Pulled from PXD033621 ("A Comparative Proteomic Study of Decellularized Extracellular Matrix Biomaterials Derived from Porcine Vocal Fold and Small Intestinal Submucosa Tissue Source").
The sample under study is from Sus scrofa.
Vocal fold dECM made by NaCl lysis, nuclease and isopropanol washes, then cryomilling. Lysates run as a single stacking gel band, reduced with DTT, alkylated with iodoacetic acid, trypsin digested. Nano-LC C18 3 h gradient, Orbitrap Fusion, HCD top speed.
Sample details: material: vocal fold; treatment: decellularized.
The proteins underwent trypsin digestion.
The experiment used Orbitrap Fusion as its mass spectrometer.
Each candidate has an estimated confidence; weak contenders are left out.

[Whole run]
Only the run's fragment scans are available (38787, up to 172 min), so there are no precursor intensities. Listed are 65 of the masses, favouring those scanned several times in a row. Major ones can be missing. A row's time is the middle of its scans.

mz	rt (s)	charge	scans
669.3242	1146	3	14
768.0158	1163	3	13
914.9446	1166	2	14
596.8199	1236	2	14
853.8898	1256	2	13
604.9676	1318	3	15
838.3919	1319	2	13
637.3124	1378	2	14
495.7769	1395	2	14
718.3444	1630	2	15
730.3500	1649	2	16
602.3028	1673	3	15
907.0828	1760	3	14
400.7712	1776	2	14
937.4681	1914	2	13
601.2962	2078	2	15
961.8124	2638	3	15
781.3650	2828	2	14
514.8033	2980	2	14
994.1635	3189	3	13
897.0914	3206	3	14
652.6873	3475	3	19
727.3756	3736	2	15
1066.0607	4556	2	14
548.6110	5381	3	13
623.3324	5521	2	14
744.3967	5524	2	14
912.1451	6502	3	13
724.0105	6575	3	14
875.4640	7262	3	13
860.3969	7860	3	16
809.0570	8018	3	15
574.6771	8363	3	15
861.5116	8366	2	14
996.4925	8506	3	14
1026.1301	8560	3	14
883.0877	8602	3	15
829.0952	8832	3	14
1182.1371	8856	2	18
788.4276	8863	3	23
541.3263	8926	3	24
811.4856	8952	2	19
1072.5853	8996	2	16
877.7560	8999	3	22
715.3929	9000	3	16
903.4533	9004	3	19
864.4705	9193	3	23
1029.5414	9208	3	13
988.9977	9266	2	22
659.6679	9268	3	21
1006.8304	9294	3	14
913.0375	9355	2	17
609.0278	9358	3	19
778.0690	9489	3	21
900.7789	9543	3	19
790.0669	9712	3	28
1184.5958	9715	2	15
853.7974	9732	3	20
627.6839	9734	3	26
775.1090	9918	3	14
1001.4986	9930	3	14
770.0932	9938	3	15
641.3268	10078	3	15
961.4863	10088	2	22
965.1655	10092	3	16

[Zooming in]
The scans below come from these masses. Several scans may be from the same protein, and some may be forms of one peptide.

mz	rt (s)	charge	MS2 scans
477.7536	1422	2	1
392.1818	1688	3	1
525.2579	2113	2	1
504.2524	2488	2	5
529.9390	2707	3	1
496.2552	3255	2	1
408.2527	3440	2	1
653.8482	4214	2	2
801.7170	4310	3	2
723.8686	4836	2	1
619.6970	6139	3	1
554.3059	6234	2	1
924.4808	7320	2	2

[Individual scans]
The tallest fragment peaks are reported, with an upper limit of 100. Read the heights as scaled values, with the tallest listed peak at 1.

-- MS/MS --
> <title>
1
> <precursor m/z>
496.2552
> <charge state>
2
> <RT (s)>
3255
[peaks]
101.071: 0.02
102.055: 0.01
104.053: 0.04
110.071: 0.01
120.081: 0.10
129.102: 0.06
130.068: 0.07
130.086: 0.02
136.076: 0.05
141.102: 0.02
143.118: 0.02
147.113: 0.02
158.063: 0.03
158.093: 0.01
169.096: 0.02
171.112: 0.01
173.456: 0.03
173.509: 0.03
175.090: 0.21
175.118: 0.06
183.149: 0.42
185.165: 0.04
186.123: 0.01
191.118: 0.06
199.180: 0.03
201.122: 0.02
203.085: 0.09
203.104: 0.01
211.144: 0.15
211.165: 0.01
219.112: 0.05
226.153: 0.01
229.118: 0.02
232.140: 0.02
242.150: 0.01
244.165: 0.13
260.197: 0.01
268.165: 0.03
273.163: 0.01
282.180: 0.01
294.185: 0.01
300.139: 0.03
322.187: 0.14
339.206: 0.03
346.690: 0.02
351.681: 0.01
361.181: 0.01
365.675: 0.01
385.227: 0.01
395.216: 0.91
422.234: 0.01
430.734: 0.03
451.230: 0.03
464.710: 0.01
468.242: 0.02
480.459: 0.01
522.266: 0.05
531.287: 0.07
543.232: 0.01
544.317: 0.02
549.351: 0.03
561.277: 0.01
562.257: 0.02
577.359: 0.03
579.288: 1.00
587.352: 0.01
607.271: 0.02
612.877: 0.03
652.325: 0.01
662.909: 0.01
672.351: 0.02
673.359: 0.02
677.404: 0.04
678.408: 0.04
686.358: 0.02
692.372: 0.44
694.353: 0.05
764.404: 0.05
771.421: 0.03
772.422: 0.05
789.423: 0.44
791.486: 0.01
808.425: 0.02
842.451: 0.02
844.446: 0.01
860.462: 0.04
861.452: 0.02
Proposed peptide: MAPLGAEFR
Reliability: almost certain, 99%
Source protein: Apolipoprotein A-I (APOA1, P18648)
Assignments: 102.055 -> Imm-E, 104.053 -> Imm-M, 120.081 -> Imm-F, 141.102 -> internal-AP-CO, 143.118 -> internal-LG-CO, 158.093 -> y(1)-NH3, 169.096 -> internal-AP, 171.112 -> internal-LG, 175.090 -> a(2), 175.118 -> y(1), 183.149 -> internal-PL-CO, 203.085 -> b(2), 211.144 -> internal-PL, 242.150 -> internal-LGA, 268.165 -> internal-PLG, 282.180 -> internal-APL, 300.139 -> b(3), 322.187 -> y(2), 346.690 -> y(6)²⁺, 395.216 -> y(7)²⁺, 430.734 -> y(8)²⁺, 451.230 -> y(3), 468.242 -> internal-PLGAE, 522.266 -> y(4), 561.277 -> y(5)-H2O, 562.257 -> y(5)-NH3, 579.288 -> y(5), 692.372 -> y(6), 771.421 -> y(7)-H2O, 789.423 -> y(7), 842.451 -> y(8)-H2O, 860.462 -> y(8)

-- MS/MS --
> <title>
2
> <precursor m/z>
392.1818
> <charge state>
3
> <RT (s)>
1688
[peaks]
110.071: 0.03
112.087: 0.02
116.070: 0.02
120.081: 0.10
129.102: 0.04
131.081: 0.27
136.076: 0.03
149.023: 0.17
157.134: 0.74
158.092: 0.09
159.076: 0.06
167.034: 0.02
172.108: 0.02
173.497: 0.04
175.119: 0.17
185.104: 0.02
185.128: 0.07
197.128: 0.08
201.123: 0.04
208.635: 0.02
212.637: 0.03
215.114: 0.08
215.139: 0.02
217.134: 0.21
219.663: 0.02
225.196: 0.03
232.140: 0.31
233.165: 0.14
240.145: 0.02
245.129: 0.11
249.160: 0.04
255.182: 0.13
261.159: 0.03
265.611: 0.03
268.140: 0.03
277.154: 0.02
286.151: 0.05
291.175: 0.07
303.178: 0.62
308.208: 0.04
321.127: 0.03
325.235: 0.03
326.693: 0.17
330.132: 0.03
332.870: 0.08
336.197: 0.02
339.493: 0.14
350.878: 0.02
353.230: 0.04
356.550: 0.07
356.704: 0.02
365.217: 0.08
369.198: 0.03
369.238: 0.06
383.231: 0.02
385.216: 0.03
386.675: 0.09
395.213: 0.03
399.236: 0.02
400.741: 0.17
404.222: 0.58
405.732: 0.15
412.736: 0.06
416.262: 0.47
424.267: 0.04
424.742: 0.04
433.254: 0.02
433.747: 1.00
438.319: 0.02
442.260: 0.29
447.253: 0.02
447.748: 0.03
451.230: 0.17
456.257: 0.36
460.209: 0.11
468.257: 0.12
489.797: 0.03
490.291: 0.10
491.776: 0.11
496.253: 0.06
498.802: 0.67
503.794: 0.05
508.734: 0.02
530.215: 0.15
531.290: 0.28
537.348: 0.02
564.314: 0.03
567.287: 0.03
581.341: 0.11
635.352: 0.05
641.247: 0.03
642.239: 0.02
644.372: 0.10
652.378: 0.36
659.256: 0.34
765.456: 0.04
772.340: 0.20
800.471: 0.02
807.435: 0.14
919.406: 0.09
Proposed peptide: SAPFIEC(+58.01)HGR
Reliability: more likely than not, 75%
Next best: ASPFIEC(+58.01)HGR - less likely, 20%
The fragments do not clearly separate these candidates.
Source protein: Collagen type IV alpha 5 chain (COL4A5, A0A8D1DQ83), if the peptide is right
Assignments (top candidate): 110.071 -> Imm-H, 112.087 -> Imm-R-NH3, 120.081 -> Imm-F, 131.081 -> a(2), 158.092 -> y(1)-NH3, 159.076 -> b(2), 175.119 -> y(1), 185.104 -> y(3)²⁺, 215.114 -> y(2)-NH3, 232.140 -> y(2), 265.611 -> y(4)²⁺, 321.127 -> y(5)-H2O²⁺, 330.132 -> y(5)²⁺, 339.493 -> y(8)³⁺, 369.198 -> y(3), 386.675 -> y(6)²⁺, 460.209 -> y(7)²⁺, 508.734 -> y(8)²⁺, 530.215 -> y(4), 641.247 -> y(5)-H2O, 659.256 -> y(5), 772.340 -> y(6), 919.406 -> y(7)

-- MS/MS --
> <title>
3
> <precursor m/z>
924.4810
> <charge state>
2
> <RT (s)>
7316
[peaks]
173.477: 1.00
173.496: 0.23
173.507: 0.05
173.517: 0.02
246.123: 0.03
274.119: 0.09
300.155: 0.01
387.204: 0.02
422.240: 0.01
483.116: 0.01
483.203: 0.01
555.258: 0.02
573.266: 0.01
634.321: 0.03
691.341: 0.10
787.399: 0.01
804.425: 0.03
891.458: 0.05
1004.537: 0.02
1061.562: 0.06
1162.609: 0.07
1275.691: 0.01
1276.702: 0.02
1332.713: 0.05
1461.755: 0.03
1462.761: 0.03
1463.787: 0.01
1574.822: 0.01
Proposed peptide: SWIEGLTGLSIGPDFQK
Reliability: almost certain, 99%
Source protein: Calponin-2 (CNN2, Q08094)
Assignments: 246.123 -> a(2), 274.119 -> b(2), 300.155 -> internal-IEG, 387.204 -> b(3), 422.240 -> y(3), 555.258 -> b(5)-H2O, 573.266 -> b(5), 634.321 -> y(5), 691.341 -> y(6), 787.399 -> b(7), 804.425 -> y(7), 891.458 -> y(8), 1004.537 -> y(9), 1061.562 -> y(10), 1162.609 -> y(11), 1275.691 -> y(12), 1276.702 -> y(12) isotope, 1332.713 -> y(13), 1461.755 -> y(14), 1462.761 -> y(14) isotope

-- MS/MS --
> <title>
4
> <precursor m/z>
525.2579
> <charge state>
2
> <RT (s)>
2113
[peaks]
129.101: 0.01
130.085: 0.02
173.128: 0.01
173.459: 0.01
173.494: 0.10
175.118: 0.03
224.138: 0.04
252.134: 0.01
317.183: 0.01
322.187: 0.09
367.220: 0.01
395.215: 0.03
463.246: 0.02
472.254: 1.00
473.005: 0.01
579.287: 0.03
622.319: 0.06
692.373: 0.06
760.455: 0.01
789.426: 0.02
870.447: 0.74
Compared with scan 1, this peptide measures about 58.01 Da heavier. Shared peaks include scan 1's y(1), y(2), y(5), y(6), y(7) and y(7)²⁺.
Proposed peptide: (+42.01)-M(+15.99)APLGAEFR
Reliability: highly likely, 90%
Source protein: Apolipoprotein A-I (APOA1, P18648)
Assignments: 175.118 -> y(1), 322.187 -> y(2), 395.215 -> y(7)²⁺, 579.287 -> y(5), 692.373 -> y(6), 789.426 -> y(7)

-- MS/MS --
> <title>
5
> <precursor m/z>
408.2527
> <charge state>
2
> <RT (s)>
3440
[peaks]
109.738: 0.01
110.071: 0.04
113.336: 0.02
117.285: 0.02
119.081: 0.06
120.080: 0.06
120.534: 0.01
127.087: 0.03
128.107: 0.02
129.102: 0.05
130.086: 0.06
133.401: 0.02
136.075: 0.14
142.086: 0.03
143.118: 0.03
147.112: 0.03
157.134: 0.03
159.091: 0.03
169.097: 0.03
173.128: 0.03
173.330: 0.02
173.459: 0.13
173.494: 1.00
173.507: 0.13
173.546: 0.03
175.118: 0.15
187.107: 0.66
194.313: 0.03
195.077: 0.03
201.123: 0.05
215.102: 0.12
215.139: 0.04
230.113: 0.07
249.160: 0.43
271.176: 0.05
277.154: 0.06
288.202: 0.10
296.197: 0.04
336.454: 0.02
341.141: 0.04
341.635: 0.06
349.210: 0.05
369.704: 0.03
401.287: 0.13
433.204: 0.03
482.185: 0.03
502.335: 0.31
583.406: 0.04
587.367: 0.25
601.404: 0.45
Proposed peptide: DVVTLIR
Reliability: about even, 45%
Next best: DVVTLLR - about even, 45%
Leucine and isoleucine cannot be told apart here.
Source protein: Hexokinase-2 (HK2, Q1W674)
Assignments (top candidate): 175.118 -> y(1), 187.107 -> a(2), 215.102 -> b(2), 271.176 -> y(2)-NH3, 288.202 -> y(2), 401.287 -> y(3), 502.335 -> y(4), 601.404 -> y(5)

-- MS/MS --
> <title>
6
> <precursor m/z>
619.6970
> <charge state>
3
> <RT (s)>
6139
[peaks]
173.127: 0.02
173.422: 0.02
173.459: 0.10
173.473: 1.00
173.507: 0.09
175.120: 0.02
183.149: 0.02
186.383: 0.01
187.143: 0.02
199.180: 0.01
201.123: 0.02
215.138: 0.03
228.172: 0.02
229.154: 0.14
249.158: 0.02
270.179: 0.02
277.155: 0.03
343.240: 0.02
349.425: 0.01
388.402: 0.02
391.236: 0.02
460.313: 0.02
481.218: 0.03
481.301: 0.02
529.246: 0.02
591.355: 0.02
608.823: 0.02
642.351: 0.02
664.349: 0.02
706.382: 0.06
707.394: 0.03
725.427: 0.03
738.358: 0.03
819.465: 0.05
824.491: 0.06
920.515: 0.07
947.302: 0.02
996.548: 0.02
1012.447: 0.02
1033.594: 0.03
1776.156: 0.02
Proposed peptide: VKIPEGTVLTLDMLTVK
Reliability: almost certain, 99%
Source protein: N-acetylneuraminate-9-phosphate synthase (NANS, A0A4X1U234)
Assignments: 228.172 -> b(2), 229.154 -> y(2)-NH3, 460.313 -> y(4), 591.355 -> y(5), 706.382 -> y(6), 725.427 -> b(7), 819.465 -> y(7), 824.491 -> b(8), 920.515 -> y(8), 1033.594 -> y(9)

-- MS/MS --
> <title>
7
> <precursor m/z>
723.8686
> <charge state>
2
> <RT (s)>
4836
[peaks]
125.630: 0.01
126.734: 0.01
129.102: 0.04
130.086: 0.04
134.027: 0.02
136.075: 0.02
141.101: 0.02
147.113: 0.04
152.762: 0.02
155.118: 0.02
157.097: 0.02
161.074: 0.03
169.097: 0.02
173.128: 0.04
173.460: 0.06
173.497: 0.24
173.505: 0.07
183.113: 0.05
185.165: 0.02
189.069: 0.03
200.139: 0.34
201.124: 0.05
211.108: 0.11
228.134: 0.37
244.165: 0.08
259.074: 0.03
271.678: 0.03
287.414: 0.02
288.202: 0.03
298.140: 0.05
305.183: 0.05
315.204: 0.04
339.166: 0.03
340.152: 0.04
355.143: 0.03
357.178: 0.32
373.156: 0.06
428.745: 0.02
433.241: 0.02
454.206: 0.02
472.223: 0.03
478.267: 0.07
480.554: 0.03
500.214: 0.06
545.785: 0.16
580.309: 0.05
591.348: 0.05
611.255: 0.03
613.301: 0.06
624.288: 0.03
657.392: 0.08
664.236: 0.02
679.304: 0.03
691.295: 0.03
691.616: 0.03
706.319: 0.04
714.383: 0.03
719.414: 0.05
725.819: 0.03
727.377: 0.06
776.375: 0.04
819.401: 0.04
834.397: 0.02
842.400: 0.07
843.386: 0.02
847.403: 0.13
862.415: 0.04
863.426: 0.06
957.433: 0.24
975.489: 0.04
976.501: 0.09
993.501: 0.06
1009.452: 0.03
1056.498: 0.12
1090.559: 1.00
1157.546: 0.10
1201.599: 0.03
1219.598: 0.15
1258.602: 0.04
Proposed peptide: NLEPC(+58.01)LQIYAPK
Reliability: almost certain, 99%
Source protein: Gamma-interferon-inducible-lysosomal thiol reductase (IFI30, B3SP85)
Assignments: 129.102 -> y(1)-H2O, 130.086 -> y(1)-NH3, 136.075 -> Imm-Y, 141.101 -> internal-AP-CO, 147.113 -> y(1), 169.097 -> internal-AP, 200.139 -> a(2), 211.108 -> b(2)-NH3, 228.134 -> b(2), 244.165 -> y(2), 259.074 -> internal-PC(+58.01), 315.204 -> y(3), 339.166 -> b(3)-H2O, 340.152 -> b(3)-NH3, 357.178 -> b(3), 478.267 -> y(4), 500.214 -> internal-PC(+58.01)LQ, 545.785 -> y(9)²⁺, 591.348 -> y(5), 613.301 -> internal-PC(+58.01)LQI, 719.414 -> y(6), 993.501 -> y(8), 1090.559 -> y(9), 1201.599 -> y(10)-H2O, 1219.598 -> y(10)

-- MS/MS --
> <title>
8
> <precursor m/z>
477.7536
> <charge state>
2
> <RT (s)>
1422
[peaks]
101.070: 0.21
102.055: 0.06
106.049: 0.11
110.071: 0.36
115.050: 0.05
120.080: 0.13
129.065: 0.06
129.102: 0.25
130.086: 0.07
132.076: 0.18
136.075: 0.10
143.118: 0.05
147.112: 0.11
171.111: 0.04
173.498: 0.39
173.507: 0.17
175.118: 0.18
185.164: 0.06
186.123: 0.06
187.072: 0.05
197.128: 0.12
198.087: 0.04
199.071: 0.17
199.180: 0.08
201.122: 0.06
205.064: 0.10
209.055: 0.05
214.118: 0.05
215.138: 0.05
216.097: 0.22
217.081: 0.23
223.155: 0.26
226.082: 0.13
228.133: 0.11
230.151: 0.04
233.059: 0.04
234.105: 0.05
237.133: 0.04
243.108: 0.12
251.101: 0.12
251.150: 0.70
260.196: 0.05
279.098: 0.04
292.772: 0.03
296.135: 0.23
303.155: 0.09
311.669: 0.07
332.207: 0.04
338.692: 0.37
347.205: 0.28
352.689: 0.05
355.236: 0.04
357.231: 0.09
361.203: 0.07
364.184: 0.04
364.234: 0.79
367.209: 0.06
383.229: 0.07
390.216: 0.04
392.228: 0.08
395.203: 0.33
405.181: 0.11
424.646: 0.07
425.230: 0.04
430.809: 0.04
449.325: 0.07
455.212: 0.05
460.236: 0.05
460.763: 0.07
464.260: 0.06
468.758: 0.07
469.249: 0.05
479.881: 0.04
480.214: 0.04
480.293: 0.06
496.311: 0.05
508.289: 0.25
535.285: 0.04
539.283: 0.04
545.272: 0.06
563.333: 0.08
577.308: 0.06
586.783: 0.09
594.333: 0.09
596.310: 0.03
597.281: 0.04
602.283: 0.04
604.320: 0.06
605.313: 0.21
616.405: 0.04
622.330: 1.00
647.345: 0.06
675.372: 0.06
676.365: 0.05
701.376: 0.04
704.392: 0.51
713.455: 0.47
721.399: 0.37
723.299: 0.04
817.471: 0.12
Proposed peptide: SAHVLNVQS
Reliability: almost certain, 99%
Source protein: PDZ and LIM domain 7 (PDLIM7, A0A287B9H3)
Assignments: 101.070 -> Imm-Q, 106.049 -> y(1), 110.071 -> Imm-H, 216.097 -> y(2)-H2O, 217.081 -> y(2)-NH3, 296.135 -> b(3), 303.155 -> b(6)-NH3²⁺, 311.669 -> b(6)²⁺, 352.689 -> b(7)-NH3²⁺, 361.203 -> b(7)²⁺, 367.209 -> a(4), 395.203 -> b(4), 425.230 -> b(8)²⁺, 464.260 -> internal-HVLN, 480.293 -> a(5), 508.289 -> b(5), 594.333 -> a(6), 604.320 -> b(6)-H2O, 622.330 -> b(6), 721.399 -> b(7)

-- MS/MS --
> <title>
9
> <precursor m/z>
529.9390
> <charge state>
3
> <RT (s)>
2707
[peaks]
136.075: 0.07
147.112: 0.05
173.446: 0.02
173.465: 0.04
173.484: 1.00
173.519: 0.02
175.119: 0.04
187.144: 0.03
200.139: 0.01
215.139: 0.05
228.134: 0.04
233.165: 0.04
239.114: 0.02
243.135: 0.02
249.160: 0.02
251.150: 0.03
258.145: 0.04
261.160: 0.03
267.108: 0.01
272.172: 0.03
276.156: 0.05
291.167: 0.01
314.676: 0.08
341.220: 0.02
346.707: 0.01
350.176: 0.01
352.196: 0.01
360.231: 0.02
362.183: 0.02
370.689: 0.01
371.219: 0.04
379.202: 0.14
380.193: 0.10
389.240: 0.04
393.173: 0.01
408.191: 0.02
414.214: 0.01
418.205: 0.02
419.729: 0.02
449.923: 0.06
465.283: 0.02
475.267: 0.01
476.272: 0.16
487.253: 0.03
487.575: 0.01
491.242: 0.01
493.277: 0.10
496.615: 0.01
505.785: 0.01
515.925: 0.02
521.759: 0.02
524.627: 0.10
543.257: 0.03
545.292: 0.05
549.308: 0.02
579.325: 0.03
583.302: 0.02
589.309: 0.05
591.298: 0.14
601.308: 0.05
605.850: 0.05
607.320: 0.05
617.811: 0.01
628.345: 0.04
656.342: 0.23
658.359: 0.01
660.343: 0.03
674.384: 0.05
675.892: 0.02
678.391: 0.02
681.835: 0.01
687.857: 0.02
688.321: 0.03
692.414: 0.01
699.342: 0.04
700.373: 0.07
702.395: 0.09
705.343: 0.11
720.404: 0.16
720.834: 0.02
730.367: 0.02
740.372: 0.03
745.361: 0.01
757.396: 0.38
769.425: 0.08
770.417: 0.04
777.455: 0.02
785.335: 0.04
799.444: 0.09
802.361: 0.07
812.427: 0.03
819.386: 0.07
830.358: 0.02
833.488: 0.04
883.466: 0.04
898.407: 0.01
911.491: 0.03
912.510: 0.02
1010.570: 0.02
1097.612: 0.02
Proposed peptide: no peptide assigned

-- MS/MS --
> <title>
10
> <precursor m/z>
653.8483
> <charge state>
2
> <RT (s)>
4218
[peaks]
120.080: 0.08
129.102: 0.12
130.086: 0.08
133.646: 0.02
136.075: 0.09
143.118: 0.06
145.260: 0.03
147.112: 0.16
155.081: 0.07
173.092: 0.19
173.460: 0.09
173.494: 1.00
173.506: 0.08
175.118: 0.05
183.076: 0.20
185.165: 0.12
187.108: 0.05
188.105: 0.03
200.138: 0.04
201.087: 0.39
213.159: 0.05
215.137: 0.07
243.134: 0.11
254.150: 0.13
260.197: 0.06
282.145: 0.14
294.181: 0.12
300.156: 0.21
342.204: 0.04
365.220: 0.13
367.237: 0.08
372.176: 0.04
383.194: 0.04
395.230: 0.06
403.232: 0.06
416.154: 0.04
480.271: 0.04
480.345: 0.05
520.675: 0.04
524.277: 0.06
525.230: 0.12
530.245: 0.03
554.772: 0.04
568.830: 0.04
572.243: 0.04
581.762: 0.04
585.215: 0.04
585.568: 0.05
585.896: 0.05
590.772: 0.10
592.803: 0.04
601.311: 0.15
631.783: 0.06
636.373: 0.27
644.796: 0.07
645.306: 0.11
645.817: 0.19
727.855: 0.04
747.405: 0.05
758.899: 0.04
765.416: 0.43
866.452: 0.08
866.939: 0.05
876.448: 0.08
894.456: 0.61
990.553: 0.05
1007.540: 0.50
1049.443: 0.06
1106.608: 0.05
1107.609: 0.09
Proposed peptide: EAVLEEGTIAFK
Reliability: almost certain, 99%
Source protein: Platelet glycoprotein 4 (LOC100511343, A0A4X1SIV0)
Assignments: 120.080 -> Imm-F, 129.102 -> y(1)-H2O, 130.086 -> y(1)-NH3, 147.112 -> y(1), 173.092 -> a(2), 183.076 -> b(2)-H2O, 185.165 -> internal-VL-CO, 201.087 -> b(2), 213.159 -> internal-VL, 215.137 -> internal-TI, 243.134 -> internal-LE, 282.145 -> b(3)-H2O, 294.181 -> y(2), 300.156 -> b(3), 342.204 -> internal-VLE, 365.220 -> y(3), 372.176 -> internal-LEE, 395.230 -> b(4)-H2O, 636.373 -> y(6), 747.405 -> y(7)-H2O, 765.416 -> y(7), 876.448 -> y(8)-H2O, 894.456 -> y(8), 1007.540 -> y(9), 1106.608 -> y(10)

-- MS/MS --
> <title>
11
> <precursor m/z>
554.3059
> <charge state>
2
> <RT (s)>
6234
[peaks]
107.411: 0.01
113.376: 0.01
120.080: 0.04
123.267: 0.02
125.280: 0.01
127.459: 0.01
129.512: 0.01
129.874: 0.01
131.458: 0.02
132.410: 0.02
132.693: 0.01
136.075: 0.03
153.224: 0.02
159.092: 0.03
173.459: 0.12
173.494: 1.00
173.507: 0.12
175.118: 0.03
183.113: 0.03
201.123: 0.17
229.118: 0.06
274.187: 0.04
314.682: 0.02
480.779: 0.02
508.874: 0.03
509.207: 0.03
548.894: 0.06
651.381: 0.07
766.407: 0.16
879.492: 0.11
Proposed peptide: DLIDSYLLR
Reliability: almost certain, 99%
Source protein: Cytochrome P450 family 2 subfamily B member 6A (CYP2B6B, A0A5G2QSM2)
Assignments: 136.075 -> Imm-Y, 175.118 -> y(1), 201.123 -> a(2), 229.118 -> b(2), 651.381 -> y(5), 766.407 -> y(6), 879.492 -> y(7)

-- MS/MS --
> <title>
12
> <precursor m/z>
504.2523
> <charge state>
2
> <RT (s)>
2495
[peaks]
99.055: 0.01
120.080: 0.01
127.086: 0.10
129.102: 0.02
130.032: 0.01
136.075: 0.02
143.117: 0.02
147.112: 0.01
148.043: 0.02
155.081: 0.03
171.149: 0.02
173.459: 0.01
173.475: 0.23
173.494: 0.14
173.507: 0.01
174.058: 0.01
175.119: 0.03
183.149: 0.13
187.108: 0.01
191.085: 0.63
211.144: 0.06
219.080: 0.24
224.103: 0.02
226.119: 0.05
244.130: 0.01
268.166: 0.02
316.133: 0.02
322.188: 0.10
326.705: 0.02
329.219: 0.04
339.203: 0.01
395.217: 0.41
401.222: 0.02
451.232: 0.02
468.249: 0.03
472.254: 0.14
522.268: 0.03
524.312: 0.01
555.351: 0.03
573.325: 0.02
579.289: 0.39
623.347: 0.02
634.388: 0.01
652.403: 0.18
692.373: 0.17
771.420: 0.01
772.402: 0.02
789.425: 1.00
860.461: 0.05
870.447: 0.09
Relative to scan 1, this peptide measures about 15.99 Da heavier. Recurring here: that scan's y(2), y(3), y(4), y(5), y(6), y(7), y(7)²⁺ and y(8). Shifted by that mass: scan 1's b(2) to 219.080, b(3) to 316.133.
Proposed peptide: M(+15.99)APLGAEFR
Reliability: almost certain, 99%
Source protein: Apolipoprotein A-I (APOA1, P18648)
Assignments: 120.080 -> Imm-F, 155.081 -> b(2)-CH4SO, 175.119 -> y(1), 183.149 -> internal-PL-CO, 191.085 -> a(2), 211.144 -> internal-PL, 219.080 -> b(2), 268.166 -> internal-PLG, 316.133 -> b(3), 322.188 -> y(2), 339.203 -> internal-APLG, 395.217 -> y(7)²⁺, 451.232 -> y(3), 468.249 -> internal-PLGAE, 472.254 -> precursor-CH4SO²⁺, 522.268 -> y(4), 579.289 -> y(5), 692.373 -> y(6), 771.420 -> y(7)-H2O, 772.402 -> y(7)-NH3, 789.425 -> y(7), 860.461 -> y(8)

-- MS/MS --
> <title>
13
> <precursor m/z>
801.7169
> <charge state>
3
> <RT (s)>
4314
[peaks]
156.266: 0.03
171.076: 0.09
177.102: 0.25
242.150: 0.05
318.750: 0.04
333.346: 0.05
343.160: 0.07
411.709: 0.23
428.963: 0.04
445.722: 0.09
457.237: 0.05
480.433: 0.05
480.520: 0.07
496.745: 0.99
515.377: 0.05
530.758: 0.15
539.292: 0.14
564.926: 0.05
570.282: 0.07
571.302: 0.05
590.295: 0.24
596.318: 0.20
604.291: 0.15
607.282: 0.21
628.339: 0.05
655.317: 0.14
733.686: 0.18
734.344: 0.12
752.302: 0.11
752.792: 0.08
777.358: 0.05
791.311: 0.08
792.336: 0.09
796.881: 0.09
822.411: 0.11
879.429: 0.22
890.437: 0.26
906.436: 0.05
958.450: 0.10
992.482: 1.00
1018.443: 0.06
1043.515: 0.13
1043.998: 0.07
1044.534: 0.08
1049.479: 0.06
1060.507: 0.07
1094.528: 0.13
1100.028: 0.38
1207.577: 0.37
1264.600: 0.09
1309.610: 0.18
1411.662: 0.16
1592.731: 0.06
Proposed peptide: GFP(+15.99)GLEGHP(+15.99)GLP(+15.99)GFP(+15.99)GPEGPP(+15.99)GPR
Reliability: more likely than not, 65%
Source protein: Collagen type IV alpha 5 chain (COL4A5, A0A8D1DQ83), if the peptide is right
Assignments: 171.076 -> internal-P(+15.99)G, 177.102 -> a(2), 411.709 -> y(8)²⁺, 496.745 -> y(10)²⁺, 539.292 -> y(5), 570.282 -> y(11)²⁺, 596.318 -> y(6), 604.291 -> b(12)²⁺, 607.282 -> internal-P(+15.99)GLEGH, 655.317 -> y(13)²⁺, 733.686 -> y(22)³⁺, 796.881 -> y(16)²⁺, 822.411 -> y(8), 879.429 -> y(9), 958.450 -> y(19)²⁺, 992.482 -> y(10), 1043.515 -> y(21)²⁺, 1094.528 -> b(11), 1100.028 -> y(22)²⁺, 1207.577 -> b(12), 1264.600 -> b(13), 1309.610 -> y(13), 1411.662 -> b(14)

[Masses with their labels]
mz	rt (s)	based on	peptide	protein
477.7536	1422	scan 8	SAHVLNVQS	PDLIM7
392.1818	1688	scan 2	SAPFIEC(+58.01)HGR (uncertain)	COL4A5, if the peptide is right
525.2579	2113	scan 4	(+42.01)-M(+15.99)APLGAEFR	APOA1
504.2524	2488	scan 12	M(+15.99)APLGAEFR	APOA1
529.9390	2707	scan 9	not assigned	-
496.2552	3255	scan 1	MAPLGAEFR	APOA1
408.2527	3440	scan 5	DVVTLIR (I or L uncertain)	HK2
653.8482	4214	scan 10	EAVLEEGTIAFK	Platelet glycoprotein 4 (A0A4X1SIV0)
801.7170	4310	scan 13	GFP(+15.99)GLEGHP(+15.99)GLP(+15.99)GFP(+15.99)GPEGPP(+15.99)GPR (uncertain)	COL4A5, if the peptide is right
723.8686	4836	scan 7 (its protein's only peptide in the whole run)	NLEPC(+58.01)LQIYAPK	IFI30 (rests on one peptide)
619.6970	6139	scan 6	VKIPEGTVLTLDMLTVK	NANS
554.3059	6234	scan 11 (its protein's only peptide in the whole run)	DLIDSYLLR	CYP2B6B (rests on one peptide)
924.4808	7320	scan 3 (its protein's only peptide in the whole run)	SWIEGLTGLSIGPDFQK	CNN2 (rests on one peptide)